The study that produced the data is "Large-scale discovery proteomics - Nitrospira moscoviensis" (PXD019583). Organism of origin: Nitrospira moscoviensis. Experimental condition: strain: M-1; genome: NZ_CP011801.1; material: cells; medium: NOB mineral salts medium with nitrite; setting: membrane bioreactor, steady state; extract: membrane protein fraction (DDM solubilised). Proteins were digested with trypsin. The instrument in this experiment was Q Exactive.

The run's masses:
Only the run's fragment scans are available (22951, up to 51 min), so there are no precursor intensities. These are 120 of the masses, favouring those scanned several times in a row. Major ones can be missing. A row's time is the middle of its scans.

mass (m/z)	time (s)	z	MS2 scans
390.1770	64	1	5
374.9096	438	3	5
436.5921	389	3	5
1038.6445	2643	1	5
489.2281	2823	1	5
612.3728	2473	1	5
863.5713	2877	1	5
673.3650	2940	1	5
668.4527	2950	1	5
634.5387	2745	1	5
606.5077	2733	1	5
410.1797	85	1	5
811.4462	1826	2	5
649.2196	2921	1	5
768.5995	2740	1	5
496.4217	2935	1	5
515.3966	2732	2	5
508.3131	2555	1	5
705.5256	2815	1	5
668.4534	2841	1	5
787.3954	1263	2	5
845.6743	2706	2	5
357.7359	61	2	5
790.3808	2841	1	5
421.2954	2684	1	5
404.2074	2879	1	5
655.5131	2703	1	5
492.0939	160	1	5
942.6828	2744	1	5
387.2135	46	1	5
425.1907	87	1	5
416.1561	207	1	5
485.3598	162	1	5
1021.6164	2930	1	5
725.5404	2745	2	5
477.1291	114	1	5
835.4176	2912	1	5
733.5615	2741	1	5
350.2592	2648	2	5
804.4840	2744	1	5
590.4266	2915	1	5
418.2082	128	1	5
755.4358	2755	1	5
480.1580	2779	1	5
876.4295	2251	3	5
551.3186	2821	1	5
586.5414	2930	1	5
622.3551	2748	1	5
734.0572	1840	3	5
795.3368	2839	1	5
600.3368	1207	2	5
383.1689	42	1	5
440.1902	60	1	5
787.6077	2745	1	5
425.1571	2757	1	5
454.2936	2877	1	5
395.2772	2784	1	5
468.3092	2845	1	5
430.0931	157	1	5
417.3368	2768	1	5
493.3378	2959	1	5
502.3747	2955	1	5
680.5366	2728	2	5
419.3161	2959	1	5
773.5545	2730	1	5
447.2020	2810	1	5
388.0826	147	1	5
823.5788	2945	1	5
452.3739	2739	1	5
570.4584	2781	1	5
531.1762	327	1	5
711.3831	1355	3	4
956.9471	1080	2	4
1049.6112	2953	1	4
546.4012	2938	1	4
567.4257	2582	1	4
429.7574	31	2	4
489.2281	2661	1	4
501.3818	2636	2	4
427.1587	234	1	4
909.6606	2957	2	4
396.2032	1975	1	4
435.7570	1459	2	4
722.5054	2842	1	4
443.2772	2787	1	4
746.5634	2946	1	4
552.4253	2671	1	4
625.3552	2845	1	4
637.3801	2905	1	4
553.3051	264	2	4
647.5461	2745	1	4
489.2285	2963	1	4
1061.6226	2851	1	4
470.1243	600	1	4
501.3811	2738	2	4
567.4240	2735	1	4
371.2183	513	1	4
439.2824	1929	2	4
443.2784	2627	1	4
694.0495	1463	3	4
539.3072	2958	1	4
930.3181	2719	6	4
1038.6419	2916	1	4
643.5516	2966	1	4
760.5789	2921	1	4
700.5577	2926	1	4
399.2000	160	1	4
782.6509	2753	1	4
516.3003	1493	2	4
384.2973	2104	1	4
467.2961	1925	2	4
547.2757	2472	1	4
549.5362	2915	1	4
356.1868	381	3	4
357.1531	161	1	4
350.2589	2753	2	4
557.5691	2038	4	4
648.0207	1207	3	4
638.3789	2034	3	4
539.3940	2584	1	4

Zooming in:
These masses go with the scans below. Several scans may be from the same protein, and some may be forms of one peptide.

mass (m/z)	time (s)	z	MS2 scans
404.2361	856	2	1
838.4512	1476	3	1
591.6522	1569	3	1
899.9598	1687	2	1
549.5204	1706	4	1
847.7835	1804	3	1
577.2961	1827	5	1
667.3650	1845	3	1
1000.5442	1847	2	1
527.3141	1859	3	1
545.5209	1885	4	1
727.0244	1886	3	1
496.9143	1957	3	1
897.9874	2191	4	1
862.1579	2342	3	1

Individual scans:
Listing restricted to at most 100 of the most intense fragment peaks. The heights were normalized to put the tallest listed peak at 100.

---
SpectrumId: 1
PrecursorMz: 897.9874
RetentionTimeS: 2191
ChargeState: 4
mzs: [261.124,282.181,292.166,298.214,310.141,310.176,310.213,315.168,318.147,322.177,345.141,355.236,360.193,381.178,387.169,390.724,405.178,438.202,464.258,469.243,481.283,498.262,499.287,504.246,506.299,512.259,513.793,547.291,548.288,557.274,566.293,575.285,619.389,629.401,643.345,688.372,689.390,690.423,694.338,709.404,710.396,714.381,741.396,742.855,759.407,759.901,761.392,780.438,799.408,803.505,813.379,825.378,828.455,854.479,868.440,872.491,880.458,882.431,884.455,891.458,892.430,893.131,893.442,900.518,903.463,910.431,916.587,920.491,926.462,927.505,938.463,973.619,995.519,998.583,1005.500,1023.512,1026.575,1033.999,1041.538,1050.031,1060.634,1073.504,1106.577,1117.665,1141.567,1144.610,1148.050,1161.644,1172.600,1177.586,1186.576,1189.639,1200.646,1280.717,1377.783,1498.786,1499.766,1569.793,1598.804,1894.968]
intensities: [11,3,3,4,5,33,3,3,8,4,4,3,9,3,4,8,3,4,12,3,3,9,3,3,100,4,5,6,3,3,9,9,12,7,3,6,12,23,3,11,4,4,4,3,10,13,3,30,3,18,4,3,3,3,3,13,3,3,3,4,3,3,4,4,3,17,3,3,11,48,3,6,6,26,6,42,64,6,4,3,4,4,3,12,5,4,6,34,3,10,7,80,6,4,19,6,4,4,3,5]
Top candidate: RPLNVEAFVYPPDAGKTNEIPYGSGLIAIPVYK (prob. 0.99)
Peak identities: 310.18 = y2, 506.30 = y4, 619.39 = y5, 690.42 = y6, 803.51 = y7, 916.59 = y8, 973.62 = y9, 1060.63 = y10, 1117.67 = y11, 1280.72 = y12, 1377.78 = y13, 689.39 = y13++, 1200.65 = y23++, 481.28 = b4, 709.40 = b6, 780.44 = b7, 390.72 = b7++, 927.51 = b8, 464.26 = b8++, 1026.58 = b9, 513.79 = b9++, 1189.64 = b10, 1498.79 = b13, 1569.79 = b14, 1050.03 = b19++, 1106.58 = b20++, 292.17 = y2-H2O, 1172.60 = b10-NH3, 998.58 = a9, 1161.64 = a10, 261.12 = internal-YP, 282.18 = internal-AIP, 298.21 = internal-LIA, 310.14 = internal-PPD, 310.21 = internal-IPV, 315.17 = internal-GSGL, 318.15 = internal-PYG, 345.14 = internal-TNE, 355.24 = internal-GLIA, 360.19 = internal-VYP, 381.18 = internal-PPDA, 405.18 = internal-PYGS, 438.20 = internal-PPDAG, 469.24 = internal-PDAGK, 566.29 = internal-PPDAGK, 575.29 = internal-PYGSGL

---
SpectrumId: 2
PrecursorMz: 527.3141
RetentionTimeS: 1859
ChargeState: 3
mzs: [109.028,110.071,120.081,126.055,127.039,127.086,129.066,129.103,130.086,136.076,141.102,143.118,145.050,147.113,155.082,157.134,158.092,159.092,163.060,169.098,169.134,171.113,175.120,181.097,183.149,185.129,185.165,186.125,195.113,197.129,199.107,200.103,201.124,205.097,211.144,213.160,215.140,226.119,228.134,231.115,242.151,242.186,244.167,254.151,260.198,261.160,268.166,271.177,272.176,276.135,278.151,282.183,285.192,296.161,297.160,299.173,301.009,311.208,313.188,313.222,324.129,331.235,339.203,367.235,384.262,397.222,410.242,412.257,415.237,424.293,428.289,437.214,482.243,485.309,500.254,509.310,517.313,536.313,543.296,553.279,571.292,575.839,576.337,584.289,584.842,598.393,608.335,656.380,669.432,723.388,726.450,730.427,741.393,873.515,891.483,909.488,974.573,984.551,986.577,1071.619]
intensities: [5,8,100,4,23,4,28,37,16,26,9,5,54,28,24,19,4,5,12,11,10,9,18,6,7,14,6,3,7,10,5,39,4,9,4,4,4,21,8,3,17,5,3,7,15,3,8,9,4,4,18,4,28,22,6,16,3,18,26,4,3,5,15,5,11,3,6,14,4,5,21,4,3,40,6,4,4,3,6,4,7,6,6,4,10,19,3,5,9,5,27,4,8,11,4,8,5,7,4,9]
Top candidate: AGAIVPPTFGALGPAIK (prob. 0.99)
Peak identities: 147.11 = y1, 260.20 = y2, 331.24 = y3, 428.29 = y4, 485.31 = y5, 598.39 = y6, 669.43 = y7, 726.45 = y8, 873.52 = y9, 974.57 = y10, 1071.62 = y11, 536.31 = y11++, 584.84 = y12++, 129.07 = b2, 200.10 = b3, 313.19 = b4, 412.26 = b5, 509.31 = b6, 129.10 = y1-H2O, 130.09 = y1-NH3, 242.19 = y2-H2O, 313.22 = y3-H2O, 575.84 = y12-H2O++, 285.19 = a4, 384.26 = a5, 226.12 = internal-GPA, 242.15 = internal-GAI, 268.17 = internal-LGP, 276.14 = internal-FGA, 278.15 = internal-PPT-H2O, 282.18 = internal-PAI, 296.16 = internal-PPT, 299.17 = internal-GALG, 339.20 = internal-ALGP, 500.25 = internal-PPTFG, 571.29 = internal-PPTFGA, 120.08 = imm. F, 576.34 = y12-H2O++ 13C

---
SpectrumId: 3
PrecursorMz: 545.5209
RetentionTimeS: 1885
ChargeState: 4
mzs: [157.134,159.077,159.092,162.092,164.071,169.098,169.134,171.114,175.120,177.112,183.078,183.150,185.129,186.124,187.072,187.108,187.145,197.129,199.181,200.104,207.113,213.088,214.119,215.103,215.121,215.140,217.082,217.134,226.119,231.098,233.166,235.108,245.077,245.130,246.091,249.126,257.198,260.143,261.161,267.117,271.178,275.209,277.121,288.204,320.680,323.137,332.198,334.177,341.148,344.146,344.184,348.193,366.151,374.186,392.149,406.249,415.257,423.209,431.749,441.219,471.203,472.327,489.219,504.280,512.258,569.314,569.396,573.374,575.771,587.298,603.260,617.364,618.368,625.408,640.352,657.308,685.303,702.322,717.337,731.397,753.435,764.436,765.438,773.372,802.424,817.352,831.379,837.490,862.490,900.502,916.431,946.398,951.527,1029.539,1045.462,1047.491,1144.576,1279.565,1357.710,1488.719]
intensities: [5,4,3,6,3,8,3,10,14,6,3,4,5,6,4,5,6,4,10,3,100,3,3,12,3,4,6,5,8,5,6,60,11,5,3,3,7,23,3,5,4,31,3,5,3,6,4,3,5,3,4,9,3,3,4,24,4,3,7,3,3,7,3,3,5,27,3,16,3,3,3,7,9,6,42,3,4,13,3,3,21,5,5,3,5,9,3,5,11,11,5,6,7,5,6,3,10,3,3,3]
Top candidate: YAVDNKMNVDEFLAYMKK (prob. 0.99)
Peak identities: 275.21 = y2, 406.25 = y3, 569.31 = y4, 640.35 = y5, 320.68 = y5++, 214.12 = y5+++, 753.44 = y6, 900.50 = y7, 1029.54 = y8, 1144.58 = y9, 1488.72 = y12, 235.11 = b2, 334.18 = b3, 575.77 = b10++, 1279.57 = b11, 257.20 = y2-H2O, 207.11 = a2, 157.13 = internal-LA-CO, 171.11 = internal-AV, 185.13 = internal-LA, 187.11 = internal-VD-CO, 215.10 = internal-VD, 217.08 = internal-DE-CO, 233.17 = internal-FL-CO, 245.08 = internal-DE, 246.09 = internal-MN, 249.13 = internal-EF-CO, 260.14 = internal-KM, 261.16 = internal-FL, 277.12 = internal-EF, 332.20 = internal-FLA, 344.15 = internal-VDE, 348.19 = internal-LAY, 366.15 = internal-AYM, 374.19 = internal-NKM, 392.15 = internal-DEF, 423.21 = internal-YMK

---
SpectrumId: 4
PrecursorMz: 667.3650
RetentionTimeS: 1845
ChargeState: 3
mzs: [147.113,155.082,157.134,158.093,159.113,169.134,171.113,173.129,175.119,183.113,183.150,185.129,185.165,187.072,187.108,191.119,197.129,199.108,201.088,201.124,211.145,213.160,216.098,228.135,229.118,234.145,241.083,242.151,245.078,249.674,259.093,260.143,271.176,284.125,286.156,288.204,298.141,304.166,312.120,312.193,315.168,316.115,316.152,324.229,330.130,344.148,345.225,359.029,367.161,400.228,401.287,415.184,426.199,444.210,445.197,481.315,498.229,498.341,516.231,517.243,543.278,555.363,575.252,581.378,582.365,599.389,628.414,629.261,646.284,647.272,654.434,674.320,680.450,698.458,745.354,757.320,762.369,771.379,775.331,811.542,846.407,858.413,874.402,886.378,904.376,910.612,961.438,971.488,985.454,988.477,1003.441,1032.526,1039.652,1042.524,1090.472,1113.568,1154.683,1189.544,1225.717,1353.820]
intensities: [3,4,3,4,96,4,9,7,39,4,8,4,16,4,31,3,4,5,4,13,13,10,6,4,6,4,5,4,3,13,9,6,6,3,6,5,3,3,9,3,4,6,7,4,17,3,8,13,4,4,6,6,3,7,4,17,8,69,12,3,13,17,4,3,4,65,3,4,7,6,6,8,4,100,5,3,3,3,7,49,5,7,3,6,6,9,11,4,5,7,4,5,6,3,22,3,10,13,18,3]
Top candidate: SVEEAMKADEVIVTPLIR (prob. 0.99)
Peak identities: 175.12 = y1, 288.20 = y2, 401.29 = y3, 498.34 = y4, 249.67 = y4++, 599.39 = y5, 698.46 = y6, 811.54 = y7, 910.61 = y8, 1039.65 = y9, 1154.68 = y10, 1225.72 = y11, 1353.82 = y12, 187.11 = b2, 316.15 = b3, 445.20 = b4, 516.23 = b5, 647.27 = b6, 846.41 = b8, 961.44 = b9, 1090.47 = b10, 1189.54 = b11, 158.09 = y1-NH3, 271.18 = y2-NH3, 481.32 = y4-NH3, 581.38 = y5-H2O, 582.37 = y5-NH3, 680.45 = y6-H2O, 298.14 = b3-H2O, 629.26 = b6-H2O, 159.11 = a2, 171.11 = internal-TP-CO, 173.13 = internal-VT-CO, 183.11 = internal-VT-H2O, 183.15 = internal-PL-CO, 185.17 = internal-VI-CO, 187.07 = internal-AD, 199.11 = internal-TP, 201.09 = internal-EA, 201.12 = internal-VT, 211.15 = internal-PL, 213.16 = internal-VI, 229.12 = internal-VE, 241.08 = internal-EE-H2O, 245.08 = internal-DE, 259.09 = internal-EE, 260.14 = internal-MK, 312.12 = internal-EEA-H2O, 312.19 = internal-TPL, 315.17 = internal-KAD, 316.12 = internal-ADE, 324.23 = internal-PLI, 330.13 = internal-EEA, 344.15 = internal-DEV, 415.18 = internal-ADEV, 444.21 = internal-KADE

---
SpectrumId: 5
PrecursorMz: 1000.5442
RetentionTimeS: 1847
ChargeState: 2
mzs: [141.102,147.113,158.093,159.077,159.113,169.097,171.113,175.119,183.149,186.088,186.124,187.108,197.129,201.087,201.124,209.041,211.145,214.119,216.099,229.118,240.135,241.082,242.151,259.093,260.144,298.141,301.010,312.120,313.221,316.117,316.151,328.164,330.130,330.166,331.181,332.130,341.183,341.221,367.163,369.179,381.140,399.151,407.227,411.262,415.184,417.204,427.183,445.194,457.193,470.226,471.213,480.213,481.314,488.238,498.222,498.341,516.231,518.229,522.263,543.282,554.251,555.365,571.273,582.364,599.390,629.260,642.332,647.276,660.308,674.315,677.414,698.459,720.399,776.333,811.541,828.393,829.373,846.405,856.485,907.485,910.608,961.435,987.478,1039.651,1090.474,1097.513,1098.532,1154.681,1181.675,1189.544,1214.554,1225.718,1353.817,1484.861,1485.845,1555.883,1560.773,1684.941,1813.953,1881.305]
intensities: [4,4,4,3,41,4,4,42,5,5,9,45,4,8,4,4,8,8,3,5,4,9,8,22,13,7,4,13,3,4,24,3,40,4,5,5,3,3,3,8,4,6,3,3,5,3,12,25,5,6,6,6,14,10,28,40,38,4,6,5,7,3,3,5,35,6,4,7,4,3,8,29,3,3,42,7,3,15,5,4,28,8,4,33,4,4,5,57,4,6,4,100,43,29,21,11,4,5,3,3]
Same neutral mass as scan 4, in a different charge state and at about the same time. Recurring here: scan 4's y5, y6, y7, y8, y9, y10, y11 and y12.
Top candidate: SVEEAMKADEVIVTPLIR (prob. 0.99)
Peak identities: 175.12 = y1, 498.34 = y4, 599.39 = y5, 698.46 = y6, 811.54 = y7, 910.61 = y8, 1039.65 = y9, 1154.68 = y10, 1225.72 = y11, 1353.82 = y12, 677.41 = y12++, 1484.86 = y13, 1555.88 = y14, 1684.94 = y15, 907.49 = y16++, 187.11 = b2, 316.15 = b3, 445.19 = b4, 516.23 = b5, 647.28 = b6, 846.41 = b8, 961.44 = b9, 1090.47 = b10, 1189.54 = b11, 158.09 = y1-NH3, 481.31 = y4-NH3, 582.36 = y5-NH3, 169.10 = b2-H2O, 298.14 = b3-H2O, 427.18 = b4-H2O, 498.22 = b5-H2O, 629.26 = b6-H2O, 828.39 = b8-H2O, 829.37 = b8-NH3, 159.11 = a2, 488.24 = a5, 183.15 = internal-PL-CO, 201.09 = internal-EA, 201.12 = internal-VT, 211.15 = internal-PL, 229.12 = internal-VE, 241.08 = internal-EE-H2O, 259.09 = internal-EE, 260.14 = internal-MK, 312.12 = internal-EEA-H2O, 316.12 = internal-ADE, 330.13 = internal-EEA, 331.18 = internal-AMK, 332.13 = internal-EAM, 411.26 = internal-IVTP, 415.18 = internal-ADEV

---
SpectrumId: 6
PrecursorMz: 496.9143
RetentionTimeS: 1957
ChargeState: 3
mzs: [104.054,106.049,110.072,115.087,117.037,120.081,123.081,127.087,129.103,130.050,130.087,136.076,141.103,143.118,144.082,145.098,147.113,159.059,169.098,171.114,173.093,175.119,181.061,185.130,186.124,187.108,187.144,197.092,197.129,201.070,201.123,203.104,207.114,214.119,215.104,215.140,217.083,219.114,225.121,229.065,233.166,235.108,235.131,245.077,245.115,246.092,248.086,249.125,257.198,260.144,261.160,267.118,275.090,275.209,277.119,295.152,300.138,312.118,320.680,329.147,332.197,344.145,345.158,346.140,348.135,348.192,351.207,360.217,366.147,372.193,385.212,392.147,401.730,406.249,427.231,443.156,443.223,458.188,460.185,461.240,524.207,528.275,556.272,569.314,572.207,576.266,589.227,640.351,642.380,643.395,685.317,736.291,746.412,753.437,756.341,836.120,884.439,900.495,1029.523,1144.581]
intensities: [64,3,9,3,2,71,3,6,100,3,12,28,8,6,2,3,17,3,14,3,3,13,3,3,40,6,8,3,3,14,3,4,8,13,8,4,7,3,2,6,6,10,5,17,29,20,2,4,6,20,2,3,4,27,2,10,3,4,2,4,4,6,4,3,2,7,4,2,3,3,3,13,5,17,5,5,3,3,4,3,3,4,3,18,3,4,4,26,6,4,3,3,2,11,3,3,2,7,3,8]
Relative to scan 3, the neutral mass is about 690.33 Da lighter. The peaks in common include that scan's y2, y3, y4, y5, y5++, y6, y7 and y9. Moved by the same mass: that scan's b11 to 589.23 (b5 here).
Top candidate: MNVDEFLAYMKK (prob. 0.99)
Peak identities: 147.11 = y1, 275.21 = y2, 406.25 = y3, 569.31 = y4, 640.35 = y5, 320.68 = y5++, 753.44 = y6, 900.50 = y7, 1144.58 = y9, 246.09 = b2, 345.16 = b3, 460.19 = b4, 589.23 = b5, 736.29 = b6, 129.10 = y1-H2O, 130.09 = y1-NH3, 257.20 = y2-H2O, 229.07 = b2-NH3, 443.16 = b4-NH3, 572.21 = b5-NH3, 329.15 = internal-NVD, 332.20 = internal-FLA, 344.15 = internal-VDE, 348.19 = internal-LAY, 366.15 = internal-AYM, 392.15 = internal-DEF, 458.19 = internal-NVDE, 461.24 = internal-EFLA, 104.05 = imm. M, 120.08 = imm. F, 136.08 = imm. Y

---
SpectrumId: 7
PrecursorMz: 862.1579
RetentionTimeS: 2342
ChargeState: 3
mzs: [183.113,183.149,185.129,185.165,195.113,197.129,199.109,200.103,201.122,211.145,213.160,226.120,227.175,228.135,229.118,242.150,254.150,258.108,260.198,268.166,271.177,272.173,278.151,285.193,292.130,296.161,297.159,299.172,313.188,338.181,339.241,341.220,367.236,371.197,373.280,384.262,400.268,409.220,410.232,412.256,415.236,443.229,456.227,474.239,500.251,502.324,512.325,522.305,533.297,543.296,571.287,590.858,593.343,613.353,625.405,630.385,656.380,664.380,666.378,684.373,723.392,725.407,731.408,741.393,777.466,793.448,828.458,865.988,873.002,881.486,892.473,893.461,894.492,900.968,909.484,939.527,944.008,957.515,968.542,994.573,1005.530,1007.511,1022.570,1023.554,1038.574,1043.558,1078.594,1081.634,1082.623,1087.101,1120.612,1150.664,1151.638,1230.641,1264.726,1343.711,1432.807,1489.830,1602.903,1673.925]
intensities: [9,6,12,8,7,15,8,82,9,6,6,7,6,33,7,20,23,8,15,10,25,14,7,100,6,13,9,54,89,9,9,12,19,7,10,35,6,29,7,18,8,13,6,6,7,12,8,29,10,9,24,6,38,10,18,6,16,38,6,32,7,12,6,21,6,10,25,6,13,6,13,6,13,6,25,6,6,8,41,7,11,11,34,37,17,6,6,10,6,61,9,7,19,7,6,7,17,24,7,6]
Against scan 2, this peptide measures about 1004.53 Da heavier. Recurring here: scan 2's b3, b4, b5 and y2. Shifted by that mass, divided by the ion's charge: that scan's y1 to 1151.64 (y9 here), y4 to 1432.81 (y12 here), y5 to 1489.83 (y13 here), y6 to 1602.90 (y14 here), y11++ to 1038.57 (y19++ here).
Top candidate: AGAIVPPTFGALGPAIKETYQELLK (prob. 0.99)
Peak identities: 260.20 = y2, 373.28 = y3, 502.32 = y4, 630.39 = y5, 793.45 = y6, 894.49 = y7, 1151.64 = y9, 1264.73 = y10, 1432.81 = y12, 1489.83 = y13, 1602.90 = y14, 865.99 = y16++, 939.53 = y17++, 1038.57 = y19++, 1087.10 = y20++, 200.10 = b3, 313.19 = b4, 412.26 = b5, 613.35 = y5-NH3, 1005.53 = y8-H2O, 1078.59 = y20-NH3++, 285.19 = a4, 384.26 = a5, 226.12 = internal-GPA, 242.15 = internal-GAI, 268.17 = internal-LGP, 278.15 = internal-PPT-H2O, 296.16 = internal-PPT, 299.17 = internal-GALG, 341.22 = internal-GAIV, 443.23 = internal-PPTF, 474.24 = internal-PTFGA, 500.25 = internal-PPTFG, 571.29 = internal-PPTFGA

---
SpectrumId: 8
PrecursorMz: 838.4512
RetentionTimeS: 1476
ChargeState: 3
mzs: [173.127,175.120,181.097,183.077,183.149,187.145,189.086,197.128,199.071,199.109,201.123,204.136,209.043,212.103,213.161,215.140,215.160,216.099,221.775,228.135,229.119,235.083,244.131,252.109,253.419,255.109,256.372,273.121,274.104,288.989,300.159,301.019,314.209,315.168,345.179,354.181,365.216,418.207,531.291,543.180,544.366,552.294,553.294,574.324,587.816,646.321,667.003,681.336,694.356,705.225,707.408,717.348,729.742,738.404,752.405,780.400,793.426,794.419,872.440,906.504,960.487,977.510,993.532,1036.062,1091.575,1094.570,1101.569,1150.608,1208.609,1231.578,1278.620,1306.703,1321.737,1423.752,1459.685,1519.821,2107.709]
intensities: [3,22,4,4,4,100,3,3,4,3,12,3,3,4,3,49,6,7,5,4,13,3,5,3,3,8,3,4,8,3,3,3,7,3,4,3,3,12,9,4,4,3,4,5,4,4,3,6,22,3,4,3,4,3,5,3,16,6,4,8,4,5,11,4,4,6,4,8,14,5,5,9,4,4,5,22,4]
Top candidate: TIVEATKNHPTINTSLVYIGADR (prob. 0.99)
Peak identities: 175.12 = y1, 181.10 = y3++, 418.21 = y4, 531.29 = y5, 694.36 = y6, 793.43 = y7, 906.50 = y8, 993.53 = y9, 1094.57 = y10, 1208.61 = y11, 1321.74 = y12, 1519.82 = y14, 1036.06 = y19++, 215.14 = b2, 314.21 = b3, 1091.58 = b10, 273.12 = y2-NH3, 197.13 = b2-H2O, 977.51 = b9-NH3, 587.82 = b11-H2O++, 752.41 = b14-NH3++, 187.15 = a2, 173.13 = internal-SL-CO, 189.09 = internal-TS, 199.11 = internal-PT, 201.12 = internal-SL, 213.16 = internal-IV, 216.10 = internal-NT, 228.14 = internal-IN, 229.12 = internal-VE, 252.11 = internal-NH, 300.16 = internal-VEA

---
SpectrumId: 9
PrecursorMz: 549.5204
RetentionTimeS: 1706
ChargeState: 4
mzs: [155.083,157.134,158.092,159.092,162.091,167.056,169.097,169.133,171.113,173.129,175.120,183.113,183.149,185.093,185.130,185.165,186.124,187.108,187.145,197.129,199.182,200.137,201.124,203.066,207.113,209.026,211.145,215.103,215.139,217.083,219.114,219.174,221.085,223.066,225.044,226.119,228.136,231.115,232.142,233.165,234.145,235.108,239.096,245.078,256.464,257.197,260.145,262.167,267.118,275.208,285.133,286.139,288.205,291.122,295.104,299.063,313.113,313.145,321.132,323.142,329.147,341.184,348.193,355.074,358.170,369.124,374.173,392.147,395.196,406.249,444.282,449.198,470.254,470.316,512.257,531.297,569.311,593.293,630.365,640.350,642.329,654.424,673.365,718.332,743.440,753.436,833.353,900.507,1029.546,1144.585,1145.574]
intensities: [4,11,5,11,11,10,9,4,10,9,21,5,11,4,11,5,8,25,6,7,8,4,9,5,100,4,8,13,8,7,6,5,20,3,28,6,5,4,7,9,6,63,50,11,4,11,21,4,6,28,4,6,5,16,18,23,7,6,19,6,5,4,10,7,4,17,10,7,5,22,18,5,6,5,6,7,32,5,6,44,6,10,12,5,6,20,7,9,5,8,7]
Relative to scan 3, this peptide measures about 16.00 Da heavier. Shared peaks include scan 3's y2, y3, y4, y5, y6, y7, y8 and y9.
Top candidate: YAVDNKM[Oxidation]NVDEFLAYMKK (prob. 0.99)
Peak identities: 275.21 = y2, 406.25 = y3, 569.31 = y4, 640.35 = y5, 753.44 = y6, 900.51 = y7, 1029.55 = y8, 1144.59 = y9, 235.11 = b2, 257.20 = y2-H2O, 207.11 = a2, 286.14 = internal-AVD, 329.15 = internal-VDN, 348.19 = internal-LAY, 358.17 = internal-DNK, 392.15 = internal-DEF

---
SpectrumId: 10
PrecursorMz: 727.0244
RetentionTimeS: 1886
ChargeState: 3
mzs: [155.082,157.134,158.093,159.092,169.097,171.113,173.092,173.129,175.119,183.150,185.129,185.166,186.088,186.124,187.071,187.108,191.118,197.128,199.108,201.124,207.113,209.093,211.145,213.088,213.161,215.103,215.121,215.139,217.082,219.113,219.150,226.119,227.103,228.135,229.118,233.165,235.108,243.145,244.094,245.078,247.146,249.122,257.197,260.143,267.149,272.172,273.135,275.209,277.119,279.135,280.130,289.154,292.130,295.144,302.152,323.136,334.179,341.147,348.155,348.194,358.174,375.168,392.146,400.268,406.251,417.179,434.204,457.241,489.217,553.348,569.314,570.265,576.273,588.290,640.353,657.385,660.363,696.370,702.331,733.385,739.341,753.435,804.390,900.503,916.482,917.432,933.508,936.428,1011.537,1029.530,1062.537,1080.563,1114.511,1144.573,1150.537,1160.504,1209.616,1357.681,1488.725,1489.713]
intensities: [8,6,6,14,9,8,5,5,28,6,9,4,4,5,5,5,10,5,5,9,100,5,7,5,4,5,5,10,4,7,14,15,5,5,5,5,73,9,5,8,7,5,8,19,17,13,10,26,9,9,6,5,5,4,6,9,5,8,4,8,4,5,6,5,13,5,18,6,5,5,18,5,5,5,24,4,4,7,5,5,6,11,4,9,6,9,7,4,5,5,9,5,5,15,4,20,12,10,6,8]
Same neutral mass as scan 3, in a different charge state and at about the same time. The peaks in common include scan 3's y2, y3, y4, y5, y6, y7, y9 and y12.
Top candidate: YAVDNKMNVDEFLAYMKK (prob. 0.99)
Peak identities: 275.21 = y2, 406.25 = y3, 569.31 = y4, 640.35 = y5, 753.44 = y6, 900.50 = y7, 1144.57 = y9, 1357.68 = y11, 1488.73 = y12, 235.11 = b2, 334.18 = b3, 936.43 = b8, 257.20 = y2-H2O, 1011.54 = y8-H2O, 207.11 = a2, 348.19 = internal-LAY, 358.17 = internal-DNK, 392.15 = internal-DEF, 457.24 = internal-VDNK, 489.22 = internal-DNKM

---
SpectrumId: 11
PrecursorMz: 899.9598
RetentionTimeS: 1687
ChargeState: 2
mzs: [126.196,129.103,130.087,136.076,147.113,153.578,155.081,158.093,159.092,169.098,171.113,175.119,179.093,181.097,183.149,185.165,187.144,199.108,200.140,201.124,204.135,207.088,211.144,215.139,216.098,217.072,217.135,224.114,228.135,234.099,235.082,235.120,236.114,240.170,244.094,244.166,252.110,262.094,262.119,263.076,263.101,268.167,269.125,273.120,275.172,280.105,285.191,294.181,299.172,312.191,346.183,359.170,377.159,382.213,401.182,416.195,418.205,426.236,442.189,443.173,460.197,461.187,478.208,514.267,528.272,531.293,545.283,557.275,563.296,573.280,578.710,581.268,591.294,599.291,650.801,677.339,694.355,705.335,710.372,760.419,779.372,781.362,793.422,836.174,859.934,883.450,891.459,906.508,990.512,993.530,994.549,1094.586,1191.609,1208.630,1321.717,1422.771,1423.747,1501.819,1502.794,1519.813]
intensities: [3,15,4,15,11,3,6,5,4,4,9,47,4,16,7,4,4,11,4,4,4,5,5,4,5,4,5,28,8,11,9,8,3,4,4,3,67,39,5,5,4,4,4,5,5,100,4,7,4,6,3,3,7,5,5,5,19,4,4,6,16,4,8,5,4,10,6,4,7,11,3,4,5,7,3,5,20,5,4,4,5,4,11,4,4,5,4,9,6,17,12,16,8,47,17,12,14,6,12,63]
Compared with scan 8, this peptide measures about 714.43 Da lighter. Recurring here: that scan's y6, y7, y8, y9, y10, y11, y12 and y14.
Top candidate: [Formyl]-NHPTINTSLVYIGADR (prob. 0.90)
Peak identities: 175.12 = y1, 418.21 = y4, 531.29 = y5, 694.36 = y6, 793.42 = y7, 906.51 = y8, 993.53 = y9, 1094.59 = y10, 1208.63 = y11, 1321.72 = y12, 1422.77 = y13, 1519.81 = y14, 760.42 = y14++, 280.11 = b2, 377.16 = b3, 478.21 = b4, 591.29 = b5, 705.34 = b6, 158.09 = y1-NH3, 273.12 = y2-NH3, 401.18 = y4-NH3, 514.27 = y5-NH3, 1191.61 = y11-NH3, 1501.82 = y14-H2O, 1502.79 = y14-NH3, 262.09 = b2-H2O, 263.08 = b2-NH3, 460.20 = b4-H2O, 573.28 = b5-H2O, 252.11 = a2, 563.30 = a5, 677.34 = a6, 891.46 = precursor-NH3++, 171.11 = internal-IG, 181.10 = internal-PT-H2O, 187.14 = internal-TI-CO, 199.11 = internal-PT, 200.14 = internal-IN-CO, 201.12 = internal-SL, 215.14 = internal-TI, 216.10 = internal-NT, 228.14 = internal-IN, 235.12 = internal-HP, 244.09 = internal-GAD, 294.18 = internal-PTI-H2O, 312.19 = internal-PTI, 426.24 = internal-PTIN, 136.08 = imm. Y

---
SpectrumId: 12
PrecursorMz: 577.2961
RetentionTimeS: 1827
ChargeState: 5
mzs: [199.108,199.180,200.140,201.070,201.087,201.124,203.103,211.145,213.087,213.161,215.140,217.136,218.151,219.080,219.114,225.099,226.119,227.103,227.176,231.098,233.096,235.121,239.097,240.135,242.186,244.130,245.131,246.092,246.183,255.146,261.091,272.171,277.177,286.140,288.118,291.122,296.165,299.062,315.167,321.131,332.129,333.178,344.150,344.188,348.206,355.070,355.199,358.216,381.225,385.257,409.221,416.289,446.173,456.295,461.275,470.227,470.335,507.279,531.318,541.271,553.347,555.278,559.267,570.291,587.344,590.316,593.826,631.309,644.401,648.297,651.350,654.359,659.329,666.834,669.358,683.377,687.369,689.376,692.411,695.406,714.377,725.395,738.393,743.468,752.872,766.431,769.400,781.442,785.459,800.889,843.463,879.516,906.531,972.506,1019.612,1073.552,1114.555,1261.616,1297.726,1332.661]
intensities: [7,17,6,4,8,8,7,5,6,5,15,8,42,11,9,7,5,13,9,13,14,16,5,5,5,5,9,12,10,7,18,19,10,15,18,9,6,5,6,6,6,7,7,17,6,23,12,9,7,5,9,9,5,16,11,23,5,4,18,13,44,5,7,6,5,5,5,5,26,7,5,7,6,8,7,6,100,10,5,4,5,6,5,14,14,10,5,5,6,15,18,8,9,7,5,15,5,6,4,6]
Top candidate: GGMEALDDPHIKLVSMITEGVPEKDAK via the M+2 peak (prob. 0.90)
Peak identities: 218.15 = y2, 333.18 = y3, 461.28 = y4, 590.32 = y5, 687.37 = y6, 344.19 = y6++, 843.46 = y8, 972.51 = y9, 1073.55 = y10, 593.83 = y11++, 246.09 = b3, 446.17 = b5, 200.14 = y2-H2O, 201.12 = y2-NH3, 315.17 = y3-H2O, 669.36 = y6-H2O, 286.14 = internal-EGV, 288.12 = internal-TEG, 332.13 = internal-MEA, 344.15 = internal-LDD, 348.21 = internal-PHI, 355.20 = internal-PEK, 470.23 = internal-PEKD

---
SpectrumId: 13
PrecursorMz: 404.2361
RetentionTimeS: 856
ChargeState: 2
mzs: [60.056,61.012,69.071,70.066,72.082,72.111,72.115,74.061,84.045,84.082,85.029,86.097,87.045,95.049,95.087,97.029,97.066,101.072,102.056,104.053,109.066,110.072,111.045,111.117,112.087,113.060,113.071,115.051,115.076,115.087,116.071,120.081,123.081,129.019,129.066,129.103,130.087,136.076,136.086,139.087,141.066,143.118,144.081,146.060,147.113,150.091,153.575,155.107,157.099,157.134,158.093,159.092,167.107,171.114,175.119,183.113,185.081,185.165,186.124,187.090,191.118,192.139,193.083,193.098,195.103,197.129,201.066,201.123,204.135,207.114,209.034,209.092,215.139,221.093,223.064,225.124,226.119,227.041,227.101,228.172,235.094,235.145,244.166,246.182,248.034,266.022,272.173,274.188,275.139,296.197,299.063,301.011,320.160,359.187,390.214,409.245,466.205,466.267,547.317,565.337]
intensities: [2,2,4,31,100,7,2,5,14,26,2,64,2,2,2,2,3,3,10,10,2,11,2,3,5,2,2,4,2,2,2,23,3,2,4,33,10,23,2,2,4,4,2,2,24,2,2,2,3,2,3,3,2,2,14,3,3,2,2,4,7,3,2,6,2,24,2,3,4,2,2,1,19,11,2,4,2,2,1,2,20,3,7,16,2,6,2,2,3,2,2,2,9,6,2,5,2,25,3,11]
Top candidate: ELVGYVK (prob. 0.99)
Peak identities: 147.11 = y1, 246.18 = y2, 409.25 = y3, 466.27 = y4, 565.34 = y5, 129.10 = y1-H2O, 130.09 = y1-NH3, 228.17 = y2-H2O, 225.12 = b2-H2O, 102.06 = a1, 215.14 = a2, 157.10 = internal-VG, 193.10 = internal-GY-CO, 221.09 = internal-GY, 320.16 = internal-VGY, 72.08 = imm. V, 84.05 = imm. E-H2O, 84.08 = imm. K-NH3, 86.10 = imm. L/I, 136.08 = imm. Y

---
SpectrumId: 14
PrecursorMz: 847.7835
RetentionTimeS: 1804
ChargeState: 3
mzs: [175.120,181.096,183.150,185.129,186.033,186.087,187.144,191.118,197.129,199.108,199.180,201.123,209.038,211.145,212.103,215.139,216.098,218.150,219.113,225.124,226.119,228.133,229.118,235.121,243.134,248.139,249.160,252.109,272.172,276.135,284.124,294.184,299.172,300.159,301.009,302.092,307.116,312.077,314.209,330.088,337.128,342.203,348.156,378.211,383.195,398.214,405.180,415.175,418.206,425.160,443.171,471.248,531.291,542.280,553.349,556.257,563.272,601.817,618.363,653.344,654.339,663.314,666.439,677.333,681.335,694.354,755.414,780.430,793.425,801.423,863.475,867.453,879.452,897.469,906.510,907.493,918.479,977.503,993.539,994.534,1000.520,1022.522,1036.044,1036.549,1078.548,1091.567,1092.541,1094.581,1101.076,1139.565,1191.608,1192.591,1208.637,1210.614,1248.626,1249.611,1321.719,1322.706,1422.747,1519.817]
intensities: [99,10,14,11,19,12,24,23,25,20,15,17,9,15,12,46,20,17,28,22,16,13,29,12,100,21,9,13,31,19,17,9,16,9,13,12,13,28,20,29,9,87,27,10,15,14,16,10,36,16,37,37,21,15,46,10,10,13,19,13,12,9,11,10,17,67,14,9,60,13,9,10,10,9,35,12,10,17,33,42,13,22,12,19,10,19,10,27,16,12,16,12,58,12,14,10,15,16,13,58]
Relative to scan 8, this peptide measures about 28.00 Da heavier. Recurring here: that scan's y6, y7, y8, y9, y10, y12, y14 and y19++. Moved by the same mass: that scan's b2 to 243.13, b3 to 342.20.
Top candidate: [Formyl]-TIVEATKNHPTINTSLVYIGADR (prob. 0.90)
Peak identities: 175.12 = y1, 181.10 = y3++, 418.21 = y4, 531.29 = y5, 694.35 = y6, 793.43 = y7, 906.51 = y8, 993.54 = y9, 1094.58 = y10, 1208.64 = y11, 1321.72 = y12, 1422.75 = y13, 1519.82 = y14, 1000.52 = y18++, 1036.04 = y19++, 243.13 = b2, 342.20 = b3, 471.25 = b4, 542.28 = b5, 1022.52 = b9, 677.33 = y6-NH3, 1191.61 = y11-NH3, 1091.57 = y20-H2O++, 225.12 = b2-H2O, 867.45 = b8-H2O, 601.82 = b11-H2O++, 215.14 = a2, 314.21 = a3, 994.53 = a9, 199.11 = internal-PT, 201.12 = internal-SL, 216.10 = internal-NT, 228.13 = internal-IN, 229.12 = internal-VE, 235.12 = internal-HP, 252.11 = internal-NH, 300.16 = internal-VEA, 1036.55 = y19++ 13C

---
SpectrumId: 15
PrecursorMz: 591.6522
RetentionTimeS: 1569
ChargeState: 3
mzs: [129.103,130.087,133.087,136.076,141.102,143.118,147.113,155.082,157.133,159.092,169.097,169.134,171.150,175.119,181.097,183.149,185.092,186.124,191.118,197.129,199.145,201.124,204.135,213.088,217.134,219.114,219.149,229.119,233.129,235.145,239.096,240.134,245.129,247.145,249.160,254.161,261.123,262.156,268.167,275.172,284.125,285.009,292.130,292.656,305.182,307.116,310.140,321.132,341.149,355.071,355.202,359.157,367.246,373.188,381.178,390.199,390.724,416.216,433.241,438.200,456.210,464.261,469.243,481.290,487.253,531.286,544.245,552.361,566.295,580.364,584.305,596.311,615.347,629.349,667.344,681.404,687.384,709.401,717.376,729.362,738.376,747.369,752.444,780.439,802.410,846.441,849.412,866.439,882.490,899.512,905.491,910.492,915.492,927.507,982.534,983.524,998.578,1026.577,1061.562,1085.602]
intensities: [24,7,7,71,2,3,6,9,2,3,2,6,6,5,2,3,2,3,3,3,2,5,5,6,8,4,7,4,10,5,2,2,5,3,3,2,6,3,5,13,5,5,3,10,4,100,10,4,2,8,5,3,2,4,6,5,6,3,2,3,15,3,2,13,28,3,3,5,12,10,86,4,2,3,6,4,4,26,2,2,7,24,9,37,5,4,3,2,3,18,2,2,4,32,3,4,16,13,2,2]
Relative to scan 1, this peptide measures about 1815.99 Da lighter. Shared peaks include scan 1's b4, b6, b7, b7++, b8, b8++ and b9. Moved by the same mass, divided by the ion's charge: scan 1's y23++ to 292.66 (y6++ here).
Top candidate: RPLNVEAFVYPPDAGK (prob. 0.99)
Peak identities: 147.11 = y1, 204.14 = y2, 275.17 = y3, 390.20 = y4, 487.25 = y5, 584.31 = y6, 292.66 = y6++, 747.37 = y7, 846.44 = y8, 254.16 = b2, 367.25 = b3, 481.29 = b4, 580.36 = b5, 709.40 = b6, 355.20 = b6++, 780.44 = b7, 390.72 = b7++, 927.51 = b8, 464.26 = b8++, 1026.58 = b9, 129.10 = y1-H2O, 130.09 = y1-NH3, 186.12 = y2-H2O, 469.24 = y5-H2O, 566.30 = y6-H2O, 729.36 = y7-H2O, 175.12 = b3-H2O++, 552.36 = a5, 681.40 = a6, 752.44 = a7, 899.51 = a8, 998.58 = a9, 185.09 = internal-PD-CO, 191.12 = internal-AF-CO, 201.12 = internal-VE-CO, 213.09 = internal-PD, 219.11 = internal-AF, 219.15 = internal-FV-CO, 229.12 = internal-VE, 233.13 = internal-YP-CO, 247.15 = internal-FV, 261.12 = internal-YP, 284.13 = internal-PDA, 310.14 = internal-PPD, 341.15 = internal-PDAG, 381.18 = internal-PPDA, 438.20 = internal-PPDAG, 136.08 = imm. Y

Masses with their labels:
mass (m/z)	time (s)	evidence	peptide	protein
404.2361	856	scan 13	ELVGYVK	aclA
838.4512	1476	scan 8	TIVEATKNHPTINTSLVYIGADR	aclA
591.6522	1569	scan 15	RPLNVEAFVYPPDAGK	aclA
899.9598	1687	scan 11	[Formyl]-NHPTINTSLVYIGADR	aclA
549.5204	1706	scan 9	YAVDNKM[Oxidation]NVDEFLAYMKK	aclA
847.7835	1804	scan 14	[Formyl]-TIVEATKNHPTINTSLVYIGADR	aclA
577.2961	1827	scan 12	GGMEALDDPHIKLVSMITEGVPEKDAK via the M+2 peak	aclA
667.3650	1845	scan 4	SVEEAMKADEVIVTPLIR	aclA
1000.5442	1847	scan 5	SVEEAMKADEVIVTPLIR	aclA
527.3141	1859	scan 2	AGAIVPPTFGALGPAIK	aclA
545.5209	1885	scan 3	YAVDNKMNVDEFLAYMKK	aclA
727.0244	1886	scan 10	YAVDNKMNVDEFLAYMKK	aclA
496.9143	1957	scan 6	MNVDEFLAYMKK	aclA
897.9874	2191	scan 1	RPLNVEAFVYPPDAGKTNEIPYGSGLIAIPVYK	aclA
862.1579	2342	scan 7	AGAIVPPTFGALGPAIKETYQELLK	aclA

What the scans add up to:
- Scans 1, 2, 3, 4, 5, 6, 7, 8, 9, 10, 11, 12, 13, 14 and 15: 11 peptides of ATP citrate lyase, alpha subunit (aclA, A0A0K2G940). These scans cover residues 35-90, 94-120, 296-320, 339-356, 463-480 and 504-510 of its 606 residues.